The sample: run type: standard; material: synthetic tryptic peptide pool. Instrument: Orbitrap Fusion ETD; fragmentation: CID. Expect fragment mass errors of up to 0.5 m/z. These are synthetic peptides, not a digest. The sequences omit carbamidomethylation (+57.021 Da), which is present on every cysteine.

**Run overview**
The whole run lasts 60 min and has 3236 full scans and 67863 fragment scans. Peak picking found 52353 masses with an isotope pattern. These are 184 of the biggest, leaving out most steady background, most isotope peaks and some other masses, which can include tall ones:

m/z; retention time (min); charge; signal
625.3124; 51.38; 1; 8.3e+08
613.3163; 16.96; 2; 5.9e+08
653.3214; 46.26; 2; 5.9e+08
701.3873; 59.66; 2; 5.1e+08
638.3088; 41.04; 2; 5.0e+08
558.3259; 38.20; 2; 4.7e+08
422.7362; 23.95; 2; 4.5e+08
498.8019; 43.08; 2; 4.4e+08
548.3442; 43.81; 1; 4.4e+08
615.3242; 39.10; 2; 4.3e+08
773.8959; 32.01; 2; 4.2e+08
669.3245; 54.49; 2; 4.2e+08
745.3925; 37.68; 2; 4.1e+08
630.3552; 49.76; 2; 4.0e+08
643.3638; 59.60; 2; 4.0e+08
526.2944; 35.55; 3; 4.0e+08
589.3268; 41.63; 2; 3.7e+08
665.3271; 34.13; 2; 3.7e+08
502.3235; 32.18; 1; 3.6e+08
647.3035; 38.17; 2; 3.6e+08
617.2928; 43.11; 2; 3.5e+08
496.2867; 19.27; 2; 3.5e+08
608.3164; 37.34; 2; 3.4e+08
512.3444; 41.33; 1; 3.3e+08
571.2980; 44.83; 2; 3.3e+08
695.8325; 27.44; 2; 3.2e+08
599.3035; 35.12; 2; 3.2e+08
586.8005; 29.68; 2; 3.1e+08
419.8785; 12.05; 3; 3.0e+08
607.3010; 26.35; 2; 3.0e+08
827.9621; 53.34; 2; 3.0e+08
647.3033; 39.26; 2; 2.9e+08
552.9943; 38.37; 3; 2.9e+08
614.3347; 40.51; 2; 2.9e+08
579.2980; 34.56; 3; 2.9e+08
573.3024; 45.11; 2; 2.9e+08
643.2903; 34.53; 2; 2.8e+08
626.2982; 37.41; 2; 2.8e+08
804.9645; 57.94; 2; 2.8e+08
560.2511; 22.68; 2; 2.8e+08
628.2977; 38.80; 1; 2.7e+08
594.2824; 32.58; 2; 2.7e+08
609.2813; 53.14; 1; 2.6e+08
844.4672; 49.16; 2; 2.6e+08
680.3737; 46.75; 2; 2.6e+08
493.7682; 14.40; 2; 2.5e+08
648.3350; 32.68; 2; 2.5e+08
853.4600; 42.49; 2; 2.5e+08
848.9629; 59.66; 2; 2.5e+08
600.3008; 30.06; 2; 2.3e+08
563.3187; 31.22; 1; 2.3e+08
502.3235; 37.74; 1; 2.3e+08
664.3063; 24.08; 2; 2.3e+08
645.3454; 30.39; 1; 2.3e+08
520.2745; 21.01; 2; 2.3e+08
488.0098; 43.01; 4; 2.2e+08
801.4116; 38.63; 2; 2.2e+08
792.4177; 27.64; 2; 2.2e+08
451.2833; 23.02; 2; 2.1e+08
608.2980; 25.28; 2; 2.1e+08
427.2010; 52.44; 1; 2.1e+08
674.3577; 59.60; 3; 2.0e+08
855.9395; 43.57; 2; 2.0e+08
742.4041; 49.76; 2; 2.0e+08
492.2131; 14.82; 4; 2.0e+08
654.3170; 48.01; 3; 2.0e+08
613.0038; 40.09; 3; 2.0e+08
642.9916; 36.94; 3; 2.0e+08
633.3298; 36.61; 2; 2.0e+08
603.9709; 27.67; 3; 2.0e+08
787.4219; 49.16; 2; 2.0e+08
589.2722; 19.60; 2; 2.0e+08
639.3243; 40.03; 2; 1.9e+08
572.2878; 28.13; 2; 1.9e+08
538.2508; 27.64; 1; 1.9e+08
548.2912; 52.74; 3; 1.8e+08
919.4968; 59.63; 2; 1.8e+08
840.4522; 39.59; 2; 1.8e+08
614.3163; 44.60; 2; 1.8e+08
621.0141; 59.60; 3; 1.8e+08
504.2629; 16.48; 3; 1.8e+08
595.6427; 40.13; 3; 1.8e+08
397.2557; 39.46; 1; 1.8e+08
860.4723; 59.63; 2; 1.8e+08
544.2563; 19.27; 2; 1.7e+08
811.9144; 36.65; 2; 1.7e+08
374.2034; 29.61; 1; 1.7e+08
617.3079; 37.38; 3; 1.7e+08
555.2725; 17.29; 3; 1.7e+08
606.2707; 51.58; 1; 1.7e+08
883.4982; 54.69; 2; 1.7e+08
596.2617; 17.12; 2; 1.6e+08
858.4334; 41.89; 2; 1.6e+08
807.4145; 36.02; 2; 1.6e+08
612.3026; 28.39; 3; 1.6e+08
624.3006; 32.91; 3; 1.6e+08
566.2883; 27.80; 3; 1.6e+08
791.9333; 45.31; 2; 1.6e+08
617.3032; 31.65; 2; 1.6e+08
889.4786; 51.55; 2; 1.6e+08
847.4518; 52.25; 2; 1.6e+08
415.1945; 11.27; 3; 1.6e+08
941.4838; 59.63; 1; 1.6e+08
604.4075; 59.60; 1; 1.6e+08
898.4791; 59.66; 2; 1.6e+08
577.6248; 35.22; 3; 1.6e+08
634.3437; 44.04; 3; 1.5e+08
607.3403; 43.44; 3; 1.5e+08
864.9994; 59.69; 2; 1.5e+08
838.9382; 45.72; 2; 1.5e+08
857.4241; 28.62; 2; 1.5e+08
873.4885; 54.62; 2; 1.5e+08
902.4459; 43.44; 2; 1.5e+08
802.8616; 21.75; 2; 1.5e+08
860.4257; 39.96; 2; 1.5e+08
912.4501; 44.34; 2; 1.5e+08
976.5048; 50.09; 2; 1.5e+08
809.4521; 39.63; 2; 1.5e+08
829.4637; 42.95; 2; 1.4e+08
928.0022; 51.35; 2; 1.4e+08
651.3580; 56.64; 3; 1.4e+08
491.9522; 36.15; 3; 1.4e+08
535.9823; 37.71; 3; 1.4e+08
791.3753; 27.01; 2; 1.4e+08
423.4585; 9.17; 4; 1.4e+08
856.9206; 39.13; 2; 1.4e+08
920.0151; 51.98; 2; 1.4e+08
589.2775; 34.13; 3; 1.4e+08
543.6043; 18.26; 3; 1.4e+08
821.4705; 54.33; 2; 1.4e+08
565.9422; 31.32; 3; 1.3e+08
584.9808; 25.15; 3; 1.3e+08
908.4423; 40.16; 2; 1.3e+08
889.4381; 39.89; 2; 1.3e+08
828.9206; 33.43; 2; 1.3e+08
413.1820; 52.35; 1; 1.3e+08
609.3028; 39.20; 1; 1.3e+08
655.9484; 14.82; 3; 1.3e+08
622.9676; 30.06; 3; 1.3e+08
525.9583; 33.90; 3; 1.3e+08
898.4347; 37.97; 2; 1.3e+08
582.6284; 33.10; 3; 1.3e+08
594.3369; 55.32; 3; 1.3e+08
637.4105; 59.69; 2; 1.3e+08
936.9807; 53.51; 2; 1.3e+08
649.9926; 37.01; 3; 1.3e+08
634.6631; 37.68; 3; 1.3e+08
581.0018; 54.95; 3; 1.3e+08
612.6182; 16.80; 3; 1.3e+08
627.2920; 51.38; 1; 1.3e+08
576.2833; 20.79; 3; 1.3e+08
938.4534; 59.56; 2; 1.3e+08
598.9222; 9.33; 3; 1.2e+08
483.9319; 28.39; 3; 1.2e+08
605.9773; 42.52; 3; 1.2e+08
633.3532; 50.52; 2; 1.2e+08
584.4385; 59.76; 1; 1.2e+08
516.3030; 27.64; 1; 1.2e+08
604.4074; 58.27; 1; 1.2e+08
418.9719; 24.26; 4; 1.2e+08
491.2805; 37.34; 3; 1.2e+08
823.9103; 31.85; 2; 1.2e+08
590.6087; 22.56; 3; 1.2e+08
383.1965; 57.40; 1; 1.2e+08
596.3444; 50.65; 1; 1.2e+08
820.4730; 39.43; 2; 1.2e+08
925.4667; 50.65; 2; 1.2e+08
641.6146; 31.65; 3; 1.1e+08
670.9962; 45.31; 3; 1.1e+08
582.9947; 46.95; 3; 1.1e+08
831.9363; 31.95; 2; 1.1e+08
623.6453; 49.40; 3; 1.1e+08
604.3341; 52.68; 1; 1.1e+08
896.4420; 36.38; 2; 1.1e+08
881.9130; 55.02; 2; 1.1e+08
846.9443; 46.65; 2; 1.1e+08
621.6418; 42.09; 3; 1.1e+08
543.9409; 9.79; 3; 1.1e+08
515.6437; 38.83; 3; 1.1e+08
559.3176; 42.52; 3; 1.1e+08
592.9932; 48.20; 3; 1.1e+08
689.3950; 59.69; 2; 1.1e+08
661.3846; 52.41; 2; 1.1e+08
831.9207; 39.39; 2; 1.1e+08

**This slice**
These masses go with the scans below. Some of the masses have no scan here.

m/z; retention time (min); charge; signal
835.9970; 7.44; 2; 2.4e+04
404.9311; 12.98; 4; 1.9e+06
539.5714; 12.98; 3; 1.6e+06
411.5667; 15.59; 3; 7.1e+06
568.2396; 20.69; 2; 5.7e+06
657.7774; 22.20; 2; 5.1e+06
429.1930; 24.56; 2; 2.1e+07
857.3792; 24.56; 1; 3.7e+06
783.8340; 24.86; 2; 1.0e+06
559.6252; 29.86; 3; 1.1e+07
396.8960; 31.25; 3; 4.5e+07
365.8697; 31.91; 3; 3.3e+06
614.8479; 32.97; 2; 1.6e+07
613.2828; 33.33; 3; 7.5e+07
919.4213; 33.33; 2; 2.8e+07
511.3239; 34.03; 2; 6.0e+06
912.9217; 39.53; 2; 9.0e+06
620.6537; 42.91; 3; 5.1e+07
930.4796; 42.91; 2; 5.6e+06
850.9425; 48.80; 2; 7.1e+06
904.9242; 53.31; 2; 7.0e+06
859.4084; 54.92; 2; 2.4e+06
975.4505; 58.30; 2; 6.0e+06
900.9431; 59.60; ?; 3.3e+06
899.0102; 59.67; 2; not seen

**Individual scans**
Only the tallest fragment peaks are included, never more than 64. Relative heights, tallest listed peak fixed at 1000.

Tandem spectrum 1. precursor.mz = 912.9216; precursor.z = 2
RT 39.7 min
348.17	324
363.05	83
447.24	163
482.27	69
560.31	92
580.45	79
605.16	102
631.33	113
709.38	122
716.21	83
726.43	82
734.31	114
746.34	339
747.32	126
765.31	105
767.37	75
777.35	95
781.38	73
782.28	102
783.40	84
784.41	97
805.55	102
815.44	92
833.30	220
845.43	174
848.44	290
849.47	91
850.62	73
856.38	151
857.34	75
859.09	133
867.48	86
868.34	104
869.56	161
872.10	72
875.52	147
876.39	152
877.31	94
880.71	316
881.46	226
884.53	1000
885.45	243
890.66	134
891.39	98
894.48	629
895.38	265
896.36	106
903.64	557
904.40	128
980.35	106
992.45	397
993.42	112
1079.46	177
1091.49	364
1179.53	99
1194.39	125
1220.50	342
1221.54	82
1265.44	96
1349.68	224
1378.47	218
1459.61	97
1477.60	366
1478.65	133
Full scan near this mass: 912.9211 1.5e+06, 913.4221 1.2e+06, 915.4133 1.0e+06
Ion assignments: 348.17 y3 | 447.24 y4 | 560.31 y5 | 631.33 y6 | 746.34 y7 | 845.43 y8 | 992.45 y9 | 1091.49 y10 | 1220.50 y11 | 1349.68 y12 | 869.56 y15^2 | 363.05 b3 | 605.16 b5 | 734.31 b6 | 833.30 b7 | 980.35 b8 | 1079.46 b9 | 1194.39 b10 | 1265.44 b11 | 1378.47 b12 | 1477.60 b13 | 716.21 b6-18 | 1459.61 b13-18 | 903.64 parent-18^2 | 747.32 y7 M+1 | 993.42 y9 M+1 | 1221.54 y11 M+1 | 1478.65 b13 M+1
Leading candidate: SCDLEEVM(ox)VDALVSNK (prob. 0.99)

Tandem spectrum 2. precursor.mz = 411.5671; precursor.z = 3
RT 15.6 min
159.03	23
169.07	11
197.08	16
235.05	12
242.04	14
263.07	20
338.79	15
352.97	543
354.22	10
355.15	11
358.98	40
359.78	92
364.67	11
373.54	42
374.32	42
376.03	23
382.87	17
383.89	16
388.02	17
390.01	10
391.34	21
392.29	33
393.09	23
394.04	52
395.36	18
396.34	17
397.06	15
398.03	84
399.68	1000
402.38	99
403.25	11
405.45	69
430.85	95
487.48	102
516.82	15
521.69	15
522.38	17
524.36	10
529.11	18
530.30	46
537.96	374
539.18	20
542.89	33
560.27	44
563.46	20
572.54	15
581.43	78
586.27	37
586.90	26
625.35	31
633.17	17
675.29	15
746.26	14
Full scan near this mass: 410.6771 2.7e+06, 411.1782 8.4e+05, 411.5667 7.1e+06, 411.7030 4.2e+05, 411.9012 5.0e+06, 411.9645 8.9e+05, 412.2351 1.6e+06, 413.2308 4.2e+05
Ion assignments: 430.85 y7^2 | 487.48 y8^2 | 537.96 y9^2 | 358.98 y9^3 | 581.43 y10^2 | 159.03 b2 | 359.78 b10^3 | 530.30 b10-18^2
Leading candidate: ASTLLAHQRVH (prob. 0.99)

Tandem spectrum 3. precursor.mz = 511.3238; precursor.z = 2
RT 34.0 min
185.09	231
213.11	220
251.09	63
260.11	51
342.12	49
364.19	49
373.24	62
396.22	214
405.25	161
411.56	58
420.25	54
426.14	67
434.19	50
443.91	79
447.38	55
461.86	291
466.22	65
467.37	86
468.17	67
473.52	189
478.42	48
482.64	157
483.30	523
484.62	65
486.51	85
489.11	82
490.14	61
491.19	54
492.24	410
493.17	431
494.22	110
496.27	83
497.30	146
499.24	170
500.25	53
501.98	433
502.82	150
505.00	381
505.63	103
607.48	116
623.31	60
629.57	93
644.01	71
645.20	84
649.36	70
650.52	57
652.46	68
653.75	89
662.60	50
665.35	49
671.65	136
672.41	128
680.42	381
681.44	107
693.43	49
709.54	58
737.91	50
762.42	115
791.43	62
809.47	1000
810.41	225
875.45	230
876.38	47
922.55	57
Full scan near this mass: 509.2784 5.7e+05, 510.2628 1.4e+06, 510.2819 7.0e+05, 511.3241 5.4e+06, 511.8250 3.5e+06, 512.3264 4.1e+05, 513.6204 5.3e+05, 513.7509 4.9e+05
Ion assignments: 260.11 y2 | 373.24 y3 | 623.31 y5 | 680.42 y6 | 809.47 y7 | 405.25 y7^2 | 922.55 y8 | 461.86 y8^2 | 213.11 b2 | 342.12 b3 | 649.36 b6 | 762.42 b7 | 875.45 b8 | 791.43 y7-18 | 396.22 y7-18^2 | 185.09 a2 | 501.98 parent-18^2 | 681.44 y6 M+1 | 810.41 y7 M+1 | 876.38 b8 M+1
Leading candidate: VLEGIHLIK (prob. 0.99)

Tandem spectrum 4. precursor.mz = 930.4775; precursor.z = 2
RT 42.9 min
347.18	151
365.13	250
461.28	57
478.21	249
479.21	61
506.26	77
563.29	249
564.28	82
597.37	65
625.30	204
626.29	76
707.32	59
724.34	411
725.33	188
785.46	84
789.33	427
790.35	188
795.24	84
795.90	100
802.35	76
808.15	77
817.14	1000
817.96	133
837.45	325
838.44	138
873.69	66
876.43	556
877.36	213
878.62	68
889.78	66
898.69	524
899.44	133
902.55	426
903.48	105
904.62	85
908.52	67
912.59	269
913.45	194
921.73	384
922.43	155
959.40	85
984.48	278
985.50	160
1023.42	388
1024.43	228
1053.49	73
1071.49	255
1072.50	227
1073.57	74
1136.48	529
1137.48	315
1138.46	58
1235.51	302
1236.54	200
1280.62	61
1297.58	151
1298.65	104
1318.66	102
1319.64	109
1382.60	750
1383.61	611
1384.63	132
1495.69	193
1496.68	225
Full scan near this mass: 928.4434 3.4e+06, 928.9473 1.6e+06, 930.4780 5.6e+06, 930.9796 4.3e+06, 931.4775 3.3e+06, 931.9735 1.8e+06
Ion assignments: 506.26 y4 | 563.29 y5 | 789.33 y7 | 876.43 y8 | 1023.42 y9 | 1136.48 y10 | 1235.51 y11 | 1382.60 y12 | 1495.69 y13 | 817.14 y14^2 | 873.69 y15^2 | 365.13 b3 | 478.21 b4 | 625.30 b5 | 724.34 b6 | 837.45 b7 | 984.48 b8 | 1071.49 b9 | 1297.58 b11 | 347.18 b3-18 | 461.28 b4-17 | 707.32 b6-17 | 1053.49 b9-18 | 1280.62 b11-17 | 597.37 a5 | 921.73 parent-18^2 | 922.43 parent-17^2 | 479.21 b4 M+1 | 564.28 y5 M+1 | 626.29 b5 M+1 | 725.33 b6 M+1 | 790.35 y7 M+1 | 838.44 b7 M+1 | 877.36 y8 M+1 | 985.50 b8 M+1 | 1024.43 y9 M+1 | 1137.48 y10 M+1 | 1236.54 y11 M+1 | 1298.65 b11 M+1 | 1383.61 y12 M+1 | 1496.68 y13 M+1
Leading candidate: NLHIFVIM(ox)SPEGPSFR (prob. 0.99)

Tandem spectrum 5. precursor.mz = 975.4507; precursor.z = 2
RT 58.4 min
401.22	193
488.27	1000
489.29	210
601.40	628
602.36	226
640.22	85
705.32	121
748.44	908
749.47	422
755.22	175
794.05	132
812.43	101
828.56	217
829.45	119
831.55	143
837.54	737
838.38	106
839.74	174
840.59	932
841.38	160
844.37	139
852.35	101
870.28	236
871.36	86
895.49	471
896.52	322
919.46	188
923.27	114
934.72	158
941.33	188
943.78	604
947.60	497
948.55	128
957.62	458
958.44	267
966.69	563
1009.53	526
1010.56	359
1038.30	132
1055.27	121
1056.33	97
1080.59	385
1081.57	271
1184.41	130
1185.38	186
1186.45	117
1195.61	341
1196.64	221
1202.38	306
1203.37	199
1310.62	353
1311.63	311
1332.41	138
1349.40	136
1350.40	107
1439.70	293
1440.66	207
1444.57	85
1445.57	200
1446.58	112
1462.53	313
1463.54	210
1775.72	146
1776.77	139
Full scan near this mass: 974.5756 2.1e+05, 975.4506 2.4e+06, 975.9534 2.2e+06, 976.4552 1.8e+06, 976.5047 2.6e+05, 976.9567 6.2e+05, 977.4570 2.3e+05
Ion assignments: 401.22 y3 | 488.27 y4 | 601.40 y5 | 748.44 y6 | 895.49 y7 | 1009.53 y8 | 1080.59 y9 | 1195.61 y10 | 1310.62 y11 | 1439.70 y12 | 794.05 y13^2 | 837.54 y14^2 | 640.22 b5 | 755.22 b6 | 870.28 b7 | 941.33 b8 | 1055.27 b9 | 1202.38 b10 | 1349.40 b11 | 1462.53 b12 | 1775.72 b15 | 852.35 b7-18 | 923.27 b8-18 | 1038.30 b9-17 | 1184.41 b10-18 | 1185.38 b10-17 | 1332.41 b11-17 | 1444.57 b12-18 | 1445.57 b12-17 | 966.69 parent-18^2 | 489.29 y4 M+1 | 602.36 y5 M+1 | 749.47 y6 M+1 | 871.36 b7 M+1 | 896.52 y7 M+1 | 1010.56 y8 M+1 | 1056.33 b9 M+1 | 1081.57 y9 M+1 | 1186.45 b10-17 M+1 | 1196.64 y10 M+1 | 1203.37 b10 M+1 | 1311.63 y11 M+1 | 1350.40 b11 M+1 | 1440.66 y12 M+1 | 1446.58 b12-17 M+1 | 1463.54 b12 M+1 | 1776.77 b15 M+1
Leading candidate: FESM(ox)EDDANFFLSLIR (prob. 0.99)

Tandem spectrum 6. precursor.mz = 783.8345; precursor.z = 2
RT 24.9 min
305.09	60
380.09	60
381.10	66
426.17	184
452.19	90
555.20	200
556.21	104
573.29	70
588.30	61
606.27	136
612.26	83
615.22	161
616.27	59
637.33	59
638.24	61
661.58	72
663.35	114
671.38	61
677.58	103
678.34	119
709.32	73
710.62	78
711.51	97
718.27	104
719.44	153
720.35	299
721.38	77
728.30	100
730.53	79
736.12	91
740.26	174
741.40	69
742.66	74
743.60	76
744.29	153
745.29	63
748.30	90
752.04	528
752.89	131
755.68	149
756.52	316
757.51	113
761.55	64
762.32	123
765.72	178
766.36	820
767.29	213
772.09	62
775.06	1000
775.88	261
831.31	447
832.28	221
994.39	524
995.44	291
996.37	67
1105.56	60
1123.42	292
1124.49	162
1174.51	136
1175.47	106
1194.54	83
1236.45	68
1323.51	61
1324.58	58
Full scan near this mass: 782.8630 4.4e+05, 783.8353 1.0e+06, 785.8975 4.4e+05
Ion assignments: 305.09 y3 | 452.19 y4 | 615.22 y5 | 744.29 y6 | 831.31 y7 | 994.39 y8 | 1123.42 y9 | 1236.45 y10 | 1323.51 y11 | 719.44 y12^2 | 573.29 b5 | 1105.56 y9-18 | 426.17 b4-18 | 555.20 b5-18 | 718.27 b6-18 | 775.06 parent-18^2 | 616.27 y5 M+1 | 745.29 y6 M+1 | 832.28 y7 M+1 | 995.44 y8 M+1 | 1124.49 y9 M+1 | 1324.58 y11 M+1
Leading candidate: ENSLEYSEYM(ox)TGK (prob. 0.99)

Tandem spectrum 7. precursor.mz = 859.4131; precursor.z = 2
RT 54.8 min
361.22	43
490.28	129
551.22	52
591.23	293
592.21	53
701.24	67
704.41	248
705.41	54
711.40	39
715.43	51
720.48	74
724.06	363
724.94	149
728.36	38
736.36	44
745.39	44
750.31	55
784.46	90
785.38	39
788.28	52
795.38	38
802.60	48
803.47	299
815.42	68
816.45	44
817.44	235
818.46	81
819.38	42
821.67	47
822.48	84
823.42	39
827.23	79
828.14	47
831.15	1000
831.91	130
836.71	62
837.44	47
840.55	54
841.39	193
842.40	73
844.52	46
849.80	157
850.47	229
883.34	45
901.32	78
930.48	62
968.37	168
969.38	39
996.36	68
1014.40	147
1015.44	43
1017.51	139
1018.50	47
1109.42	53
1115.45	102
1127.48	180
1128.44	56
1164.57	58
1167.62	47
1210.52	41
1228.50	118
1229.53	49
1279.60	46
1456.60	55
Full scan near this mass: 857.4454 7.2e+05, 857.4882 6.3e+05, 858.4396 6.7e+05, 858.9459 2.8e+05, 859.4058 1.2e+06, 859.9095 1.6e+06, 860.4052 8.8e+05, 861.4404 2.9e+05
Ion assignments: 361.22 y3 | 490.28 y4 | 591.23 y5 | 704.41 y6 | 817.44 y7 | 930.48 y8 | 1017.51 y9 | 1164.57 y10 | 1279.60 y11 | 720.48 y12^2 | 701.24 b5 | 788.28 b6 | 901.32 b7 | 1014.40 b8 | 1127.48 b9 | 1228.50 b10 | 1456.60 b12 | 883.34 b7-18 | 996.36 b8-18 | 1109.42 b9-18 | 1210.52 b10-18 | 850.47 parent-18^2 | 592.21 y5 M+1 | 705.41 y6 M+1 | 818.46 y7 M+1 | 1015.44 b8 M+1 | 1018.50 y9 M+1 | 1128.44 b9 M+1 | 1229.53 b10 M+1
Leading candidate: DYCDFSLLLTEVSR (prob. 0.99)

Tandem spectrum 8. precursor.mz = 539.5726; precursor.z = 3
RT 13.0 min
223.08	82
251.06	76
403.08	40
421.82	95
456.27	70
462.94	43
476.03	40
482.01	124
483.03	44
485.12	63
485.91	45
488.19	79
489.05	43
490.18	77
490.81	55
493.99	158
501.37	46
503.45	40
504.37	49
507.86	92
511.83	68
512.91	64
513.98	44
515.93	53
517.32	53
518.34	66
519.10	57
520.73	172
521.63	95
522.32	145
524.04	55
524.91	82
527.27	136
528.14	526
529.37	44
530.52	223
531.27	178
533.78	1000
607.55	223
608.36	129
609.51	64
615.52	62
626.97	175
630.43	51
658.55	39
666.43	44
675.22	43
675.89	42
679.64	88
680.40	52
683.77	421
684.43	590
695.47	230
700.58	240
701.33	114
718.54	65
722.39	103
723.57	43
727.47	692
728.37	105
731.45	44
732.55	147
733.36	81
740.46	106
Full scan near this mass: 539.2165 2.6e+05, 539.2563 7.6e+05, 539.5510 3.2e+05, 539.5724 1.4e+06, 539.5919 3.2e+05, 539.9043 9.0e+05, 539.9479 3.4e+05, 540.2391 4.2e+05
Ion assignments: 421.82 y6^2 | 490.18 y7^2 | 626.97 y9^2 | 683.77 y10^2 | 727.47 y11^2 | 251.06 b2 | 722.39 b11-18^2 | 223.08 a2 | 533.78 parent-18^3
Leading candidate: YSNCLHYHERTH (prob. 0.99)

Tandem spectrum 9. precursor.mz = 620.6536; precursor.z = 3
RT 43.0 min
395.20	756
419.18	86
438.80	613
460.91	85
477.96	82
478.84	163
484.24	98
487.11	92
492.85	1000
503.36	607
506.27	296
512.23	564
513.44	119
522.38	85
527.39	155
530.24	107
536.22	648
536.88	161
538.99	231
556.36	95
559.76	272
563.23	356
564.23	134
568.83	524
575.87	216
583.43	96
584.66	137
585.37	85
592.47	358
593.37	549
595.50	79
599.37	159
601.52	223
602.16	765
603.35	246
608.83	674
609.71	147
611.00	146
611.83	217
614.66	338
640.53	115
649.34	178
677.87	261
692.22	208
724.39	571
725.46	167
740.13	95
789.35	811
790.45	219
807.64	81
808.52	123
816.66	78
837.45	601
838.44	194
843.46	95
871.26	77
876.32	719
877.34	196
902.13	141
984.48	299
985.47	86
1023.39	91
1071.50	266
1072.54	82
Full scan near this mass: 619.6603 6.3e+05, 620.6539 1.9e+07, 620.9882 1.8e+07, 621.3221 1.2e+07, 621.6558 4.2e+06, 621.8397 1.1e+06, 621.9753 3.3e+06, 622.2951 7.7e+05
The same neutral mass as scan 4, in a different charge state and at about the same time. Recurring here: scan 4's b8, b9, y4, y5, y7, y8, y9 and y14^2.
Ion assignments: 506.27 y4 | 563.23 y5 | 692.22 y6 | 789.35 y7 | 395.20 y7^2 | 876.32 y8 | 438.80 y8^2 | 1023.39 y9 | 512.23 y9^2 | 568.83 y10^2 | 816.66 y14^2 | 724.39 b6 | 837.45 b7 | 419.18 b7^2 | 984.48 b8 | 492.85 b8^2 | 1071.50 b9 | 536.22 b9^2 | 649.34 b11^2 | 677.87 b12^2 | 843.46 b15^2 | 527.39 b9-18^2 | 575.87 b10-18^2 | 614.66 parent-18^3 | 564.23 y5 M+1 | 725.46 b6 M+1 | 790.45 y7 M+1 | 838.44 b7 M+1 | 877.34 y8 M+1 | 985.47 b8 M+1 | 1072.54 b9 M+1
Leading candidate: NLHIFVIM(ox)SPEGPSFR (prob. 0.99)

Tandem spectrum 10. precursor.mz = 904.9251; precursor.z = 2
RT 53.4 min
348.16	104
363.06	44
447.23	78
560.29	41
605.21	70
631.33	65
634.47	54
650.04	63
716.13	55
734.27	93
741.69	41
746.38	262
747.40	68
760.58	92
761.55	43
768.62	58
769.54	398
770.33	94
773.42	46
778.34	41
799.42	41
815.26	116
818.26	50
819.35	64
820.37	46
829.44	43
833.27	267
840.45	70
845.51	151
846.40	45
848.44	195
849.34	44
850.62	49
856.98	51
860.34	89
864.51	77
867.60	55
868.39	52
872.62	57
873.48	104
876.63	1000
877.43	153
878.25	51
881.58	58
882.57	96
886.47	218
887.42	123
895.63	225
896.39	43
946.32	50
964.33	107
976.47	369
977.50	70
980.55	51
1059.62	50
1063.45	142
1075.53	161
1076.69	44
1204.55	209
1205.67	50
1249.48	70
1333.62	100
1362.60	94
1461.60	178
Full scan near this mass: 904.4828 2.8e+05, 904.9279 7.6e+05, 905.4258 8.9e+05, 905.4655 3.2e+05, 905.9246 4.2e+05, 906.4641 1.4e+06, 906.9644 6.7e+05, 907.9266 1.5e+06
Compared with scan 1, the neutral mass is about 15.99 Da lighter. The peaks in common include that scan's b6, b7, y3, y4, y5, y6, y7 and y8. Shifted by that mass: that scan's b8 to 964.33, b9 to 1063.45, b11 to 1249.48, b12 to 1362.60, b13 to 1461.60.
Ion assignments: 348.16 y3 | 447.23 y4 | 560.29 y5 | 631.33 y6 | 746.38 y7 | 845.51 y8 | 976.47 y9 | 1075.53 y10 | 1204.55 y11 | 1333.62 y12 | 363.06 b3 | 605.21 b5 | 734.27 b6 | 833.27 b7 | 964.33 b8 | 1063.45 b9 | 1249.48 b11 | 1362.60 b12 | 1461.60 b13 | 716.13 b6-18 | 815.26 b7-18 | 946.32 b8-18 | 747.40 y7 M+1 | 846.40 y8 M+1 | 977.50 y9 M+1 | 1076.69 y10 M+1 | 1205.67 y11 M+1
Leading candidate: SCDLEEVMVDALVSNK (prob. 0.99)

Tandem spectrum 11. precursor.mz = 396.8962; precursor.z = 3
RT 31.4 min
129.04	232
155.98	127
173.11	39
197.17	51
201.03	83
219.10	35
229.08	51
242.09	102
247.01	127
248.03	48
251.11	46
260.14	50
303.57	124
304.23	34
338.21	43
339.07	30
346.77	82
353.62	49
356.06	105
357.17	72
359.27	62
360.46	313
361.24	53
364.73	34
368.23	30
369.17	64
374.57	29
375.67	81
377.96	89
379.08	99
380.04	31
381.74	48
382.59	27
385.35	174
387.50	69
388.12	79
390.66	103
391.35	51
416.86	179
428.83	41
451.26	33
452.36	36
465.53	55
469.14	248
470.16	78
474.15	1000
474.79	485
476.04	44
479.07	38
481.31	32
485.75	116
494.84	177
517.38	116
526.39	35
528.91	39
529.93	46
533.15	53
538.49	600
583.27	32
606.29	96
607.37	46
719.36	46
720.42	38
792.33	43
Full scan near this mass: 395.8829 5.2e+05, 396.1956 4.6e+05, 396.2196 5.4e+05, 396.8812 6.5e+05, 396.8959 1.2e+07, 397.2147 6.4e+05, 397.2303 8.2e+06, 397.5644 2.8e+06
Ion assignments: 155.98 y1 | 356.06 y3 | 469.14 y4 | 606.29 y5 | 303.57 y5^2 | 719.36 y6 | 416.86 y7^2 | 474.15 y8^2 | 538.49 y9^2 | 242.09 b2 | 583.27 b5 | 517.38 b9^2 | 360.46 y6^2 or b6^2 | 607.37 y5 M+1
Leading candidate: LKDILHLAEH (prob. 0.99)

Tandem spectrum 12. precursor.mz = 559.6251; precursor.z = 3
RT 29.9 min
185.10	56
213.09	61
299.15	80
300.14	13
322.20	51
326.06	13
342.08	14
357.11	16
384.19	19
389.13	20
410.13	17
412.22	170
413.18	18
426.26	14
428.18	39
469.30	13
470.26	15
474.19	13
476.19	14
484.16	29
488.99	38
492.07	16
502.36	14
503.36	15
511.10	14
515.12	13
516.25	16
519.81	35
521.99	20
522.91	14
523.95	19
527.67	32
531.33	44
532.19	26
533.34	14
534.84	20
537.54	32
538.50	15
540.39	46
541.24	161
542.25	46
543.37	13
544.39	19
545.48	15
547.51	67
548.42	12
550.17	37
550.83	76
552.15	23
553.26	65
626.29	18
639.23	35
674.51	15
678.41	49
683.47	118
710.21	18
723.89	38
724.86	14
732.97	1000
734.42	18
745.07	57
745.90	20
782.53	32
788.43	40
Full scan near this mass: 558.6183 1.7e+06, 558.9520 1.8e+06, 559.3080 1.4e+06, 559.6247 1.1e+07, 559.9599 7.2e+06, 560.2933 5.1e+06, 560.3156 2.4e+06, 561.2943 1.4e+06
Ion assignments: 322.20 y2 | 552.15 y4 | 639.23 y5 | 412.22 y7^2 | 541.24 b5 | 484.16 b9^2 | 519.81 b10^2 | 678.41 b13^2 | 542.25 b5 M+1
Leading candidate: VVNIDNAKLASDDFR (prob. 0.99)

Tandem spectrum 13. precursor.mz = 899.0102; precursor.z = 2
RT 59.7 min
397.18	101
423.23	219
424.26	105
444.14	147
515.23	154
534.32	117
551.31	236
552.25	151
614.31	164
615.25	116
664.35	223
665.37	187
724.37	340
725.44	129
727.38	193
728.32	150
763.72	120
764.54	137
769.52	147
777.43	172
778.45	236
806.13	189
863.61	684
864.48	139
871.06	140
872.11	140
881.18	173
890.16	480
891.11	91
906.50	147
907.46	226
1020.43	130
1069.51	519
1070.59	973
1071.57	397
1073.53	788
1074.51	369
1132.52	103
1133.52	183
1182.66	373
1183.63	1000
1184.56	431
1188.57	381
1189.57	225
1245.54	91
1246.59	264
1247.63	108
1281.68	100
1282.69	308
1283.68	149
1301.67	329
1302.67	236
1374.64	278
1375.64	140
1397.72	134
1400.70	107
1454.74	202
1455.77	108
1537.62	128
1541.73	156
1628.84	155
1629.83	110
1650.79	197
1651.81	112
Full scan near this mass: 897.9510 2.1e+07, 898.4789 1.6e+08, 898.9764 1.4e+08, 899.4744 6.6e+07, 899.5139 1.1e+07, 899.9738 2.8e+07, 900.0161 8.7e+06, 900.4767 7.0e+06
Ion assignments: 863.61 y8 | 1073.53 y10 | 1188.57 y11 | 1301.67 y12 | 1400.70 y13 | 806.13 y15^2 | 397.18 b3 | 724.37 b6 | 906.50 a8 | 890.16 parent-18^2 | 725.44 b6 M+1 | 864.48 y8 M+1 | 1074.51 y10 M+1 | 1189.57 y11 M+1 | 1302.67 y12 M+1
Leading candidate: WPLVIDPLGQAATFLR (prob. 0.90)

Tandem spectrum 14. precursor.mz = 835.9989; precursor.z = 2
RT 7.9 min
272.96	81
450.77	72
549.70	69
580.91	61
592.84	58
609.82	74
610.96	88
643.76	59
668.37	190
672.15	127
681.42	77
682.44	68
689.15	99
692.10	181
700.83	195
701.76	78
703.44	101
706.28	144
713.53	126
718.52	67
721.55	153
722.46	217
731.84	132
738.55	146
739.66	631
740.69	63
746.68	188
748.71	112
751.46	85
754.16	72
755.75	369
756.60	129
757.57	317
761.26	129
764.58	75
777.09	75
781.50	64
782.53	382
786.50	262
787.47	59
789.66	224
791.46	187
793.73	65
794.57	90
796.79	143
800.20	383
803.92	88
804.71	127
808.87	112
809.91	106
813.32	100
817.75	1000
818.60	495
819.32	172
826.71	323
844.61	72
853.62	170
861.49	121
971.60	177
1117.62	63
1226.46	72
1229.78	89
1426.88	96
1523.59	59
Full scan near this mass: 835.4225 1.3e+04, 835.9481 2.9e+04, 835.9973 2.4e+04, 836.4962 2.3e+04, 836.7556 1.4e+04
Ion assignments: -
Leading candidate: no peptide assigned

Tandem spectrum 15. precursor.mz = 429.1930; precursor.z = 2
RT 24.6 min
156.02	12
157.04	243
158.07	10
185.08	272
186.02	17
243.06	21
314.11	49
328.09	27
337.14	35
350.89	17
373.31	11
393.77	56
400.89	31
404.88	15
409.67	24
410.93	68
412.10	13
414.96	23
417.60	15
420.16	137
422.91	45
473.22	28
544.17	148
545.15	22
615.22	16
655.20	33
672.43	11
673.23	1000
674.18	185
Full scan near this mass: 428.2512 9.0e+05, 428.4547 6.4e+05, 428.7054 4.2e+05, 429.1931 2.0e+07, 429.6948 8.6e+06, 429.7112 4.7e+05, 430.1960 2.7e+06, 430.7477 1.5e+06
Ion assignments: 156.02 y1 | 243.06 y2 | 544.17 y4 | 673.23 y5 | 337.14 y5^2 | 393.77 y6^2 | 185.08 b2 | 314.11 b3 | 615.22 b5 | 655.20 y5-18 | 328.09 y5-18^2 | 157.04 a2 | 420.16 parent-18^2 | 545.15 y4 M+1 | 674.18 y5 M+1
Leading candidate: AIEDWSH (prob. 0.99)

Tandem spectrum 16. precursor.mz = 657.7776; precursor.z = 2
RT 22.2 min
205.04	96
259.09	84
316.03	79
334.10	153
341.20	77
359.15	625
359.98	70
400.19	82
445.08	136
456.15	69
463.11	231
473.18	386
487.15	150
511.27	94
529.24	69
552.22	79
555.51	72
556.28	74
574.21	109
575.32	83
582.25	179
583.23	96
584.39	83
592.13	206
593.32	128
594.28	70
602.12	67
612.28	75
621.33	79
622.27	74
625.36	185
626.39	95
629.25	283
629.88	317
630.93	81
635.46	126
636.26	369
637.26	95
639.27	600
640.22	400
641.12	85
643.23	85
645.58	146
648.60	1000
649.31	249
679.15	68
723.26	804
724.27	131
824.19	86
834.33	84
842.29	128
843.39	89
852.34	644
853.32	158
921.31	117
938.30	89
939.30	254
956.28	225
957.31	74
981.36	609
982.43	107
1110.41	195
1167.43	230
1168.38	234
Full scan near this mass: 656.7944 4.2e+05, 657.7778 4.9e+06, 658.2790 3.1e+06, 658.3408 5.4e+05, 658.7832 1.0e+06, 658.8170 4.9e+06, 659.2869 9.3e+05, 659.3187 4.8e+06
Ion assignments: 359.15 y3 | 473.18 y4 | 636.26 y5 | 723.26 y6 | 852.34 y7 | 981.36 y8 | 1110.41 y9 | 1167.43 y10 | 205.04 b2 | 334.10 b3 | 463.11 b4 | 592.13 b5 | 679.15 b6 | 842.29 b7 | 956.28 b8 | 1168.38 b10 | 341.20 y3-18 | 456.15 y4-17 | 834.33 y7-18 | 316.03 b3-18 | 445.08 b4-18 | 574.21 b5-18 | 824.19 b7-18 | 938.30 b8-18 | 939.30 b8-17 | 648.60 parent-18^2 | 359.98 y3 M+1 | 637.26 y5 M+1 | 724.27 y6 M+1 | 843.39 b7 M+1 | 853.32 y7 M+1 | 957.31 b8 M+1 | 982.43 y8 M+1
Leading candidate: FGEEESYNPDK (prob. 0.99)

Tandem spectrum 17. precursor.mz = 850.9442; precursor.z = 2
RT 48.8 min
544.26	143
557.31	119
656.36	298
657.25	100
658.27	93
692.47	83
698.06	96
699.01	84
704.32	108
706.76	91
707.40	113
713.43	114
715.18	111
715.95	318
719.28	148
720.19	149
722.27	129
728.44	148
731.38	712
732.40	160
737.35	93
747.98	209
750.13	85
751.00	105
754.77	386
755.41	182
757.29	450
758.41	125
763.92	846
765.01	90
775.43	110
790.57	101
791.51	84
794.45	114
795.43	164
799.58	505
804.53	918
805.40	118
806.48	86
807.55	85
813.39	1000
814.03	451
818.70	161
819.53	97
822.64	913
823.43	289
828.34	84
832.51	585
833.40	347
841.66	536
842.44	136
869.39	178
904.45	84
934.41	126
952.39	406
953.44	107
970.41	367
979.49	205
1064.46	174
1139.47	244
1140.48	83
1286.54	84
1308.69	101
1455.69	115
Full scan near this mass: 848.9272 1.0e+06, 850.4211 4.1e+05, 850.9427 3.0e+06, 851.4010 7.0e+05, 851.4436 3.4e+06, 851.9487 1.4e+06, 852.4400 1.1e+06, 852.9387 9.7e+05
Ion assignments: 731.38 y7 | 832.51 y8 | 979.49 y9 | 1139.47 y10 | 1286.54 y11 | 751.00 y13^2 | 722.27 b6 | 869.39 b7 | 970.41 b8 | 1308.69 b11 | 1455.69 b12 | 763.92 b13^2 | 813.39 b14^2 | 544.26 b5-18 | 704.32 b6-18 | 952.39 b8-18 | 841.66 parent-18^2 | 732.40 y7 M+1 | 833.40 y8 M+1 | 953.44 b8-18 M+1 | 1140.48 y10 M+1
Leading candidate: TVITFCFTPKLM(ox)AVG (prob. 0.99)

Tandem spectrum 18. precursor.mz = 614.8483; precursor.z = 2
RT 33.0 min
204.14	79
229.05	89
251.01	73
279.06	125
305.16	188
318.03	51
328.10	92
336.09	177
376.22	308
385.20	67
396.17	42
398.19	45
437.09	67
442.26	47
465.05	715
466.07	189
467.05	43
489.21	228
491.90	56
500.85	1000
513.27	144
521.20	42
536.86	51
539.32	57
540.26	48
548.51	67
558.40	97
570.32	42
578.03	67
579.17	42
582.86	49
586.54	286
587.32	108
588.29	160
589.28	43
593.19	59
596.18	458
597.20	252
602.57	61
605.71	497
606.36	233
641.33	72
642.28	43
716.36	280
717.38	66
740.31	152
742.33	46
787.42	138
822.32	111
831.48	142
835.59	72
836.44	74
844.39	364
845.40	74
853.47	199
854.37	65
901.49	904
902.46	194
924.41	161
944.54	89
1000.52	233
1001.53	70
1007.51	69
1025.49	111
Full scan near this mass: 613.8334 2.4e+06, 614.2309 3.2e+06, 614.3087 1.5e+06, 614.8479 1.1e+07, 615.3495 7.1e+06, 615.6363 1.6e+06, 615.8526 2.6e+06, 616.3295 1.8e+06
Ion assignments: 204.14 y2 | 305.16 y3 | 376.22 y4 | 489.21 y5 | 588.29 y6 | 716.36 y7 | 787.42 y8 | 844.39 y9 | 901.49 y10 | 1000.52 y11 | 500.85 y11^2 | 558.40 y12^2 | 229.05 b2 | 328.10 b3 | 385.20 b4 | 442.26 b5 | 513.27 b6 | 641.33 b7 | 740.31 b8 | 853.47 b9 | 924.41 b10 | 1025.49 b11 | 570.32 y6-18 | 836.44 b9-17 | 1007.51 b11-18 | 605.71 parent-18^2 | 589.28 y6 M+1 | 717.38 y7 M+1 | 845.40 y9 M+1 | 854.37 b9 M+1 | 902.46 y10 M+1 | 1001.53 y11 M+1
Leading candidate: LDVGGAQVLATGK (prob. 0.99)

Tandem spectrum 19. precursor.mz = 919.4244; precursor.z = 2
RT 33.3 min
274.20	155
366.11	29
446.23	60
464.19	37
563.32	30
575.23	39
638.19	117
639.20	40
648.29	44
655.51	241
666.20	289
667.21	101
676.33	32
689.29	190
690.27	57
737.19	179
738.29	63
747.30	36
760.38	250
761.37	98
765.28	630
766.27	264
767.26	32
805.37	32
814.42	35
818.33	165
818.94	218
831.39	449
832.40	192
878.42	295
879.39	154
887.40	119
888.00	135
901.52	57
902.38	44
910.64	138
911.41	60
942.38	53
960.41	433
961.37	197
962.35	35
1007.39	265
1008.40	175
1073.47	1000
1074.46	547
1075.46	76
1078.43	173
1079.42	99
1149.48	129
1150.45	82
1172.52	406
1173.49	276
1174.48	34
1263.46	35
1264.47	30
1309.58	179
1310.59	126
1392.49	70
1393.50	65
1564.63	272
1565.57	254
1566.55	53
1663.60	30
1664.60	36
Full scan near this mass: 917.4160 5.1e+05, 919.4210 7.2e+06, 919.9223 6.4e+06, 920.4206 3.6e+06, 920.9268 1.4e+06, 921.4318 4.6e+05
Ion assignments: 274.20 y2 | 446.23 y4 | 575.23 y5 | 689.29 y6 | 760.38 y7 | 831.39 y8 | 960.41 y9 | 1073.47 y10 | 1172.52 y11 | 1309.58 y12 | 655.51 y12^2 | 818.33 y14^2 | 366.11 b3 | 666.20 b5 | 765.28 b6 | 878.42 b7 | 1007.39 b8 | 1078.43 b9 | 1149.48 b10 | 1263.46 b11 | 1392.49 b12 | 1564.63 b14 | 1663.60 b15 | 814.42 y8-17 | 942.38 y9-18 | 648.29 b5-18 | 747.30 b6-18 | 638.19 a5 | 737.19 y13^2 or a6 | 910.64 parent-18^2 | 667.21 b5 M+1 | 690.27 y6 M+1 | 761.37 y7 M+1 | 766.27 b6 M+1 | 832.40 y8 M+1 | 879.39 b7 M+1 | 961.37 y9 M+1 | 1008.40 b8 M+1 | 1074.46 y10 M+1 | 1079.42 b9 M+1 | 1150.45 b10 M+1 | 1173.49 y11 M+1 | 1264.47 b11 M+1 | 1310.59 y12 M+1 | 1393.50 b12 M+1 | 1565.57 b14 M+1 | 1664.60 b15 M+1
Leading candidate: SDYYHVLEAANEGDVR (prob. 0.99)

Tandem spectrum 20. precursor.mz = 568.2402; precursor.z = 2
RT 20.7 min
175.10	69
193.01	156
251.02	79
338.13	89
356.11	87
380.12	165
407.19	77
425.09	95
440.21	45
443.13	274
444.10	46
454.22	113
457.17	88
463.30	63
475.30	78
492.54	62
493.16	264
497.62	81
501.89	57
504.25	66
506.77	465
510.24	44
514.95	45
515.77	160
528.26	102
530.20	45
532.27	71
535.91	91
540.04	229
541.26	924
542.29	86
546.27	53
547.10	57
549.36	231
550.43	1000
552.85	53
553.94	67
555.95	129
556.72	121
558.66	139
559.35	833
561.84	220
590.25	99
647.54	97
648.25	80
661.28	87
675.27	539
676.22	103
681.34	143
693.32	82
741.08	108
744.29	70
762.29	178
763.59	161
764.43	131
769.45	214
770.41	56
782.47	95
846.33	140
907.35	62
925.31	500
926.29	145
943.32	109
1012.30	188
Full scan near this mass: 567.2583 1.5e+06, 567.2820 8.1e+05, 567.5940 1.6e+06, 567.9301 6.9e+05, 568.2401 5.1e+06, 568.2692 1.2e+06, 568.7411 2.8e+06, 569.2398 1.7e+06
Ion assignments: 193.01 y2 | 356.11 y3 | 443.13 y4 | 590.25 y5 | 661.28 y6 | 846.33 y8 | 475.30 b4 | 546.27 b5 | 693.32 b6 | 943.32 b8 | 515.77 b9^2 | 175.10 y2-18 | 425.09 y4-18 | 457.17 b4-18 | 528.26 b5-18 | 675.27 b6-18 | 762.29 b7-18 | 925.31 b8-18 | 1012.30 b9-18 | 559.35 parent-18^2 | 444.10 y4 M+1
Leading candidate: ECGKAFSYSS (prob. 0.99)

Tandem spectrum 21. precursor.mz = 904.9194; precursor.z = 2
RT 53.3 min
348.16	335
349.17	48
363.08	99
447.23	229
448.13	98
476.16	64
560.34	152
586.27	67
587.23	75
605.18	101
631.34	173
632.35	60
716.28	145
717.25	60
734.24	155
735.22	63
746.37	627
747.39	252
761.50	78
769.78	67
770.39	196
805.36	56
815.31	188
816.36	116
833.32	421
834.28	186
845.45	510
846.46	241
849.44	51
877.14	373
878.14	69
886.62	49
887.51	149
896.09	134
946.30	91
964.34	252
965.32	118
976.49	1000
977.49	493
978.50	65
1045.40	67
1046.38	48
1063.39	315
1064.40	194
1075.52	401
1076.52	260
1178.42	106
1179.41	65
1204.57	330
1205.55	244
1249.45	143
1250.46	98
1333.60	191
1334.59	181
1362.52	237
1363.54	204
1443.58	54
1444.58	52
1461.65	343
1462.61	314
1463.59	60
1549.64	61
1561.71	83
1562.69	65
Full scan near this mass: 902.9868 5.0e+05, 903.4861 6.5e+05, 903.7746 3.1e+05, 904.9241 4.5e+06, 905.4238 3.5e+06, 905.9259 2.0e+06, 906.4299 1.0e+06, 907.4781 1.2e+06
Same precursor as scan 10 and at about the same time. The peaks in common include that scan's y5, y6, y7, y8, y9, y10, y11 and y12.
Ion assignments: 348.16 y3 | 447.23 y4 | 560.34 y5 | 631.34 y6 | 746.37 y7 | 845.45 y8 | 976.49 y9 | 1075.52 y10 | 1204.57 y11 | 1333.60 y12 | 1561.71 y14 | 363.08 b3 | 476.16 b4 | 605.18 b5 | 734.24 b6 | 833.32 b7 | 964.34 b8 | 1063.39 b9 | 1178.42 b10 | 1249.45 b11 | 1362.52 b12 | 1461.65 b13 | 587.23 b5-18 | 716.28 b6-18 | 815.31 b7-18 | 946.30 b8-18 | 1045.40 b9-18 | 1443.58 b13-18 | 805.36 a7 | 896.09 parent-18^2 | 632.35 y6 M+1 | 735.22 b6 M+1 | 747.39 y7 M+1 | 816.36 b7-18 M+1 | 834.28 b7 M+1 | 846.46 y8 M+1 | 965.32 b8 M+1 | 977.49 y9 M+1 | 1046.38 b9-18 M+1 | 1064.40 b9 M+1 | 1076.52 y10 M+1 | 1179.41 b10 M+1 | 1205.55 y11 M+1 | 1250.46 b11 M+1 | 1334.59 y12 M+1 | 1363.54 b12 M+1 | 1444.58 b13-18 M+1 | 1462.61 b13 M+1 | 1562.69 y14 M+1
Leading candidate: SCDLEEVMVDALVSNK (prob. 0.90)

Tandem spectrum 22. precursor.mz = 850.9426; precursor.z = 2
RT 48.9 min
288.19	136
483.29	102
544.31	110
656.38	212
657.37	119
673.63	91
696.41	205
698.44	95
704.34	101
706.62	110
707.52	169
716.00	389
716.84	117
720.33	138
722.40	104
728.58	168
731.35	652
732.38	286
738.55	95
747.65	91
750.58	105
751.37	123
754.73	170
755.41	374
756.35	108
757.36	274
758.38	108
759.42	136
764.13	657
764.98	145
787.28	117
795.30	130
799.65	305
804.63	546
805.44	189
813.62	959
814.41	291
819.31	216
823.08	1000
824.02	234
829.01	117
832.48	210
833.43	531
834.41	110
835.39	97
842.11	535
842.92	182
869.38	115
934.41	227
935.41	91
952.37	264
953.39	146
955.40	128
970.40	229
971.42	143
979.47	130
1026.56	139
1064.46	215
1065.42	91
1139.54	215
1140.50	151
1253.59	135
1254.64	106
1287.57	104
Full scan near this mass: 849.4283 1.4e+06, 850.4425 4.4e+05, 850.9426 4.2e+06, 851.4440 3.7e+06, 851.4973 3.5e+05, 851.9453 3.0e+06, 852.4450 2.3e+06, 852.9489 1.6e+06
The same precursor as scan 17 and at about the same time. Shared peaks include that scan's b7, b8, b13^2, b14^2, y7, y8, y9 and y10.
Ion assignments: 731.35 y7 | 832.48 y8 | 979.47 y9 | 1139.54 y10 | 722.40 b6 | 869.38 b7 | 970.40 b8 | 764.13 b13^2 | 813.62 b14^2 | 544.31 b5-18 | 704.34 b6-18 | 952.37 b8-18 | 842.11 parent-18^2 | 732.38 y7 M+1 | 953.39 b8-18 M+1 | 971.42 b8 M+1 | 1140.50 y10 M+1
Leading candidate: TVITFCFTPKLM(ox)AVG (prob. 0.99)

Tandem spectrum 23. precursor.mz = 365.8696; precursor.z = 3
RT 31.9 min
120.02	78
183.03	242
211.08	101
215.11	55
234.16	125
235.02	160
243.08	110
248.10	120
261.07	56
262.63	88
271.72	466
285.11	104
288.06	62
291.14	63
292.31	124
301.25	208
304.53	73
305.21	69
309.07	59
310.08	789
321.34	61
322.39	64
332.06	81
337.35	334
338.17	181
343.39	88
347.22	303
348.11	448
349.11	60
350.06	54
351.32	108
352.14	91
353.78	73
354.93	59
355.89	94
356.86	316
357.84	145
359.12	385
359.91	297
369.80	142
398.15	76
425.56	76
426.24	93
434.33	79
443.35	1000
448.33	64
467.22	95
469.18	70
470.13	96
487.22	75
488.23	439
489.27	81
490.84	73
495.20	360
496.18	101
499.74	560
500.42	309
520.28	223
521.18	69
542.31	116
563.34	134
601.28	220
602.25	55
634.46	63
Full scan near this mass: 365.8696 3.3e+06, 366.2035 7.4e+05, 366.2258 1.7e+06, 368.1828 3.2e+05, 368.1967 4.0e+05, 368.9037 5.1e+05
Ion assignments: 359.12 y3 | 488.23 y4 | 601.28 y5 | 301.25 y5^2 | 369.80 y6^2 | 443.35 y7^2 | 499.74 y8^2 | 211.08 b2 | 495.20 b4 | 248.10 b4^2 | 304.53 b5^2 | 183.03 a2 | 120.02 F immonium | 489.27 y4 M+1 | 496.18 b4 M+1 | 602.25 y5 M+1
Leading candidate: PLFHLESPR (prob. 0.99)

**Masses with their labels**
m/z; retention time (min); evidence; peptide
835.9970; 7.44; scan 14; no label
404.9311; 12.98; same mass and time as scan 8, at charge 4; YSNCLHYHERTH
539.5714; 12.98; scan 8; YSNCLHYHERTH
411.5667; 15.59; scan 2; ASTLLAHQRVH
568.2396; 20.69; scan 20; ECGKAFSYSS
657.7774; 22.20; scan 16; FGEEESYNPDK
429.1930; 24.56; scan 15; AIEDWSH
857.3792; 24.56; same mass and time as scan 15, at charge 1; AIEDWSH
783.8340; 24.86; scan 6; ENSLEYSEYM(ox)TGK
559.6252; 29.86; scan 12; VVNIDNAKLASDDFR
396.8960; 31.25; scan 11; LKDILHLAEH
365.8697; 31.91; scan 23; PLFHLESPR
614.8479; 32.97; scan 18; LDVGGAQVLATGK
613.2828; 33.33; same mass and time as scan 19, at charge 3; SDYYHVLEAANEGDVR
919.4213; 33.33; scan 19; SDYYHVLEAANEGDVR
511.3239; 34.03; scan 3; VLEGIHLIK
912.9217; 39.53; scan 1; SCDLEEVM(ox)VDALVSNK
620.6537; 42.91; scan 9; NLHIFVIM(ox)SPEGPSFR
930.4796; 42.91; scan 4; NLHIFVIM(ox)SPEGPSFR
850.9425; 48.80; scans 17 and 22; TVITFCFTPKLM(ox)AVG
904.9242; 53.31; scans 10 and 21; SCDLEEVMVDALVSNK
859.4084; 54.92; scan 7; DYCDFSLLLTEVSR
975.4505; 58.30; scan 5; FESM(ox)EDDANFFLSLIR
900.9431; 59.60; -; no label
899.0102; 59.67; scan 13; WPLVIDPLGQAATFLR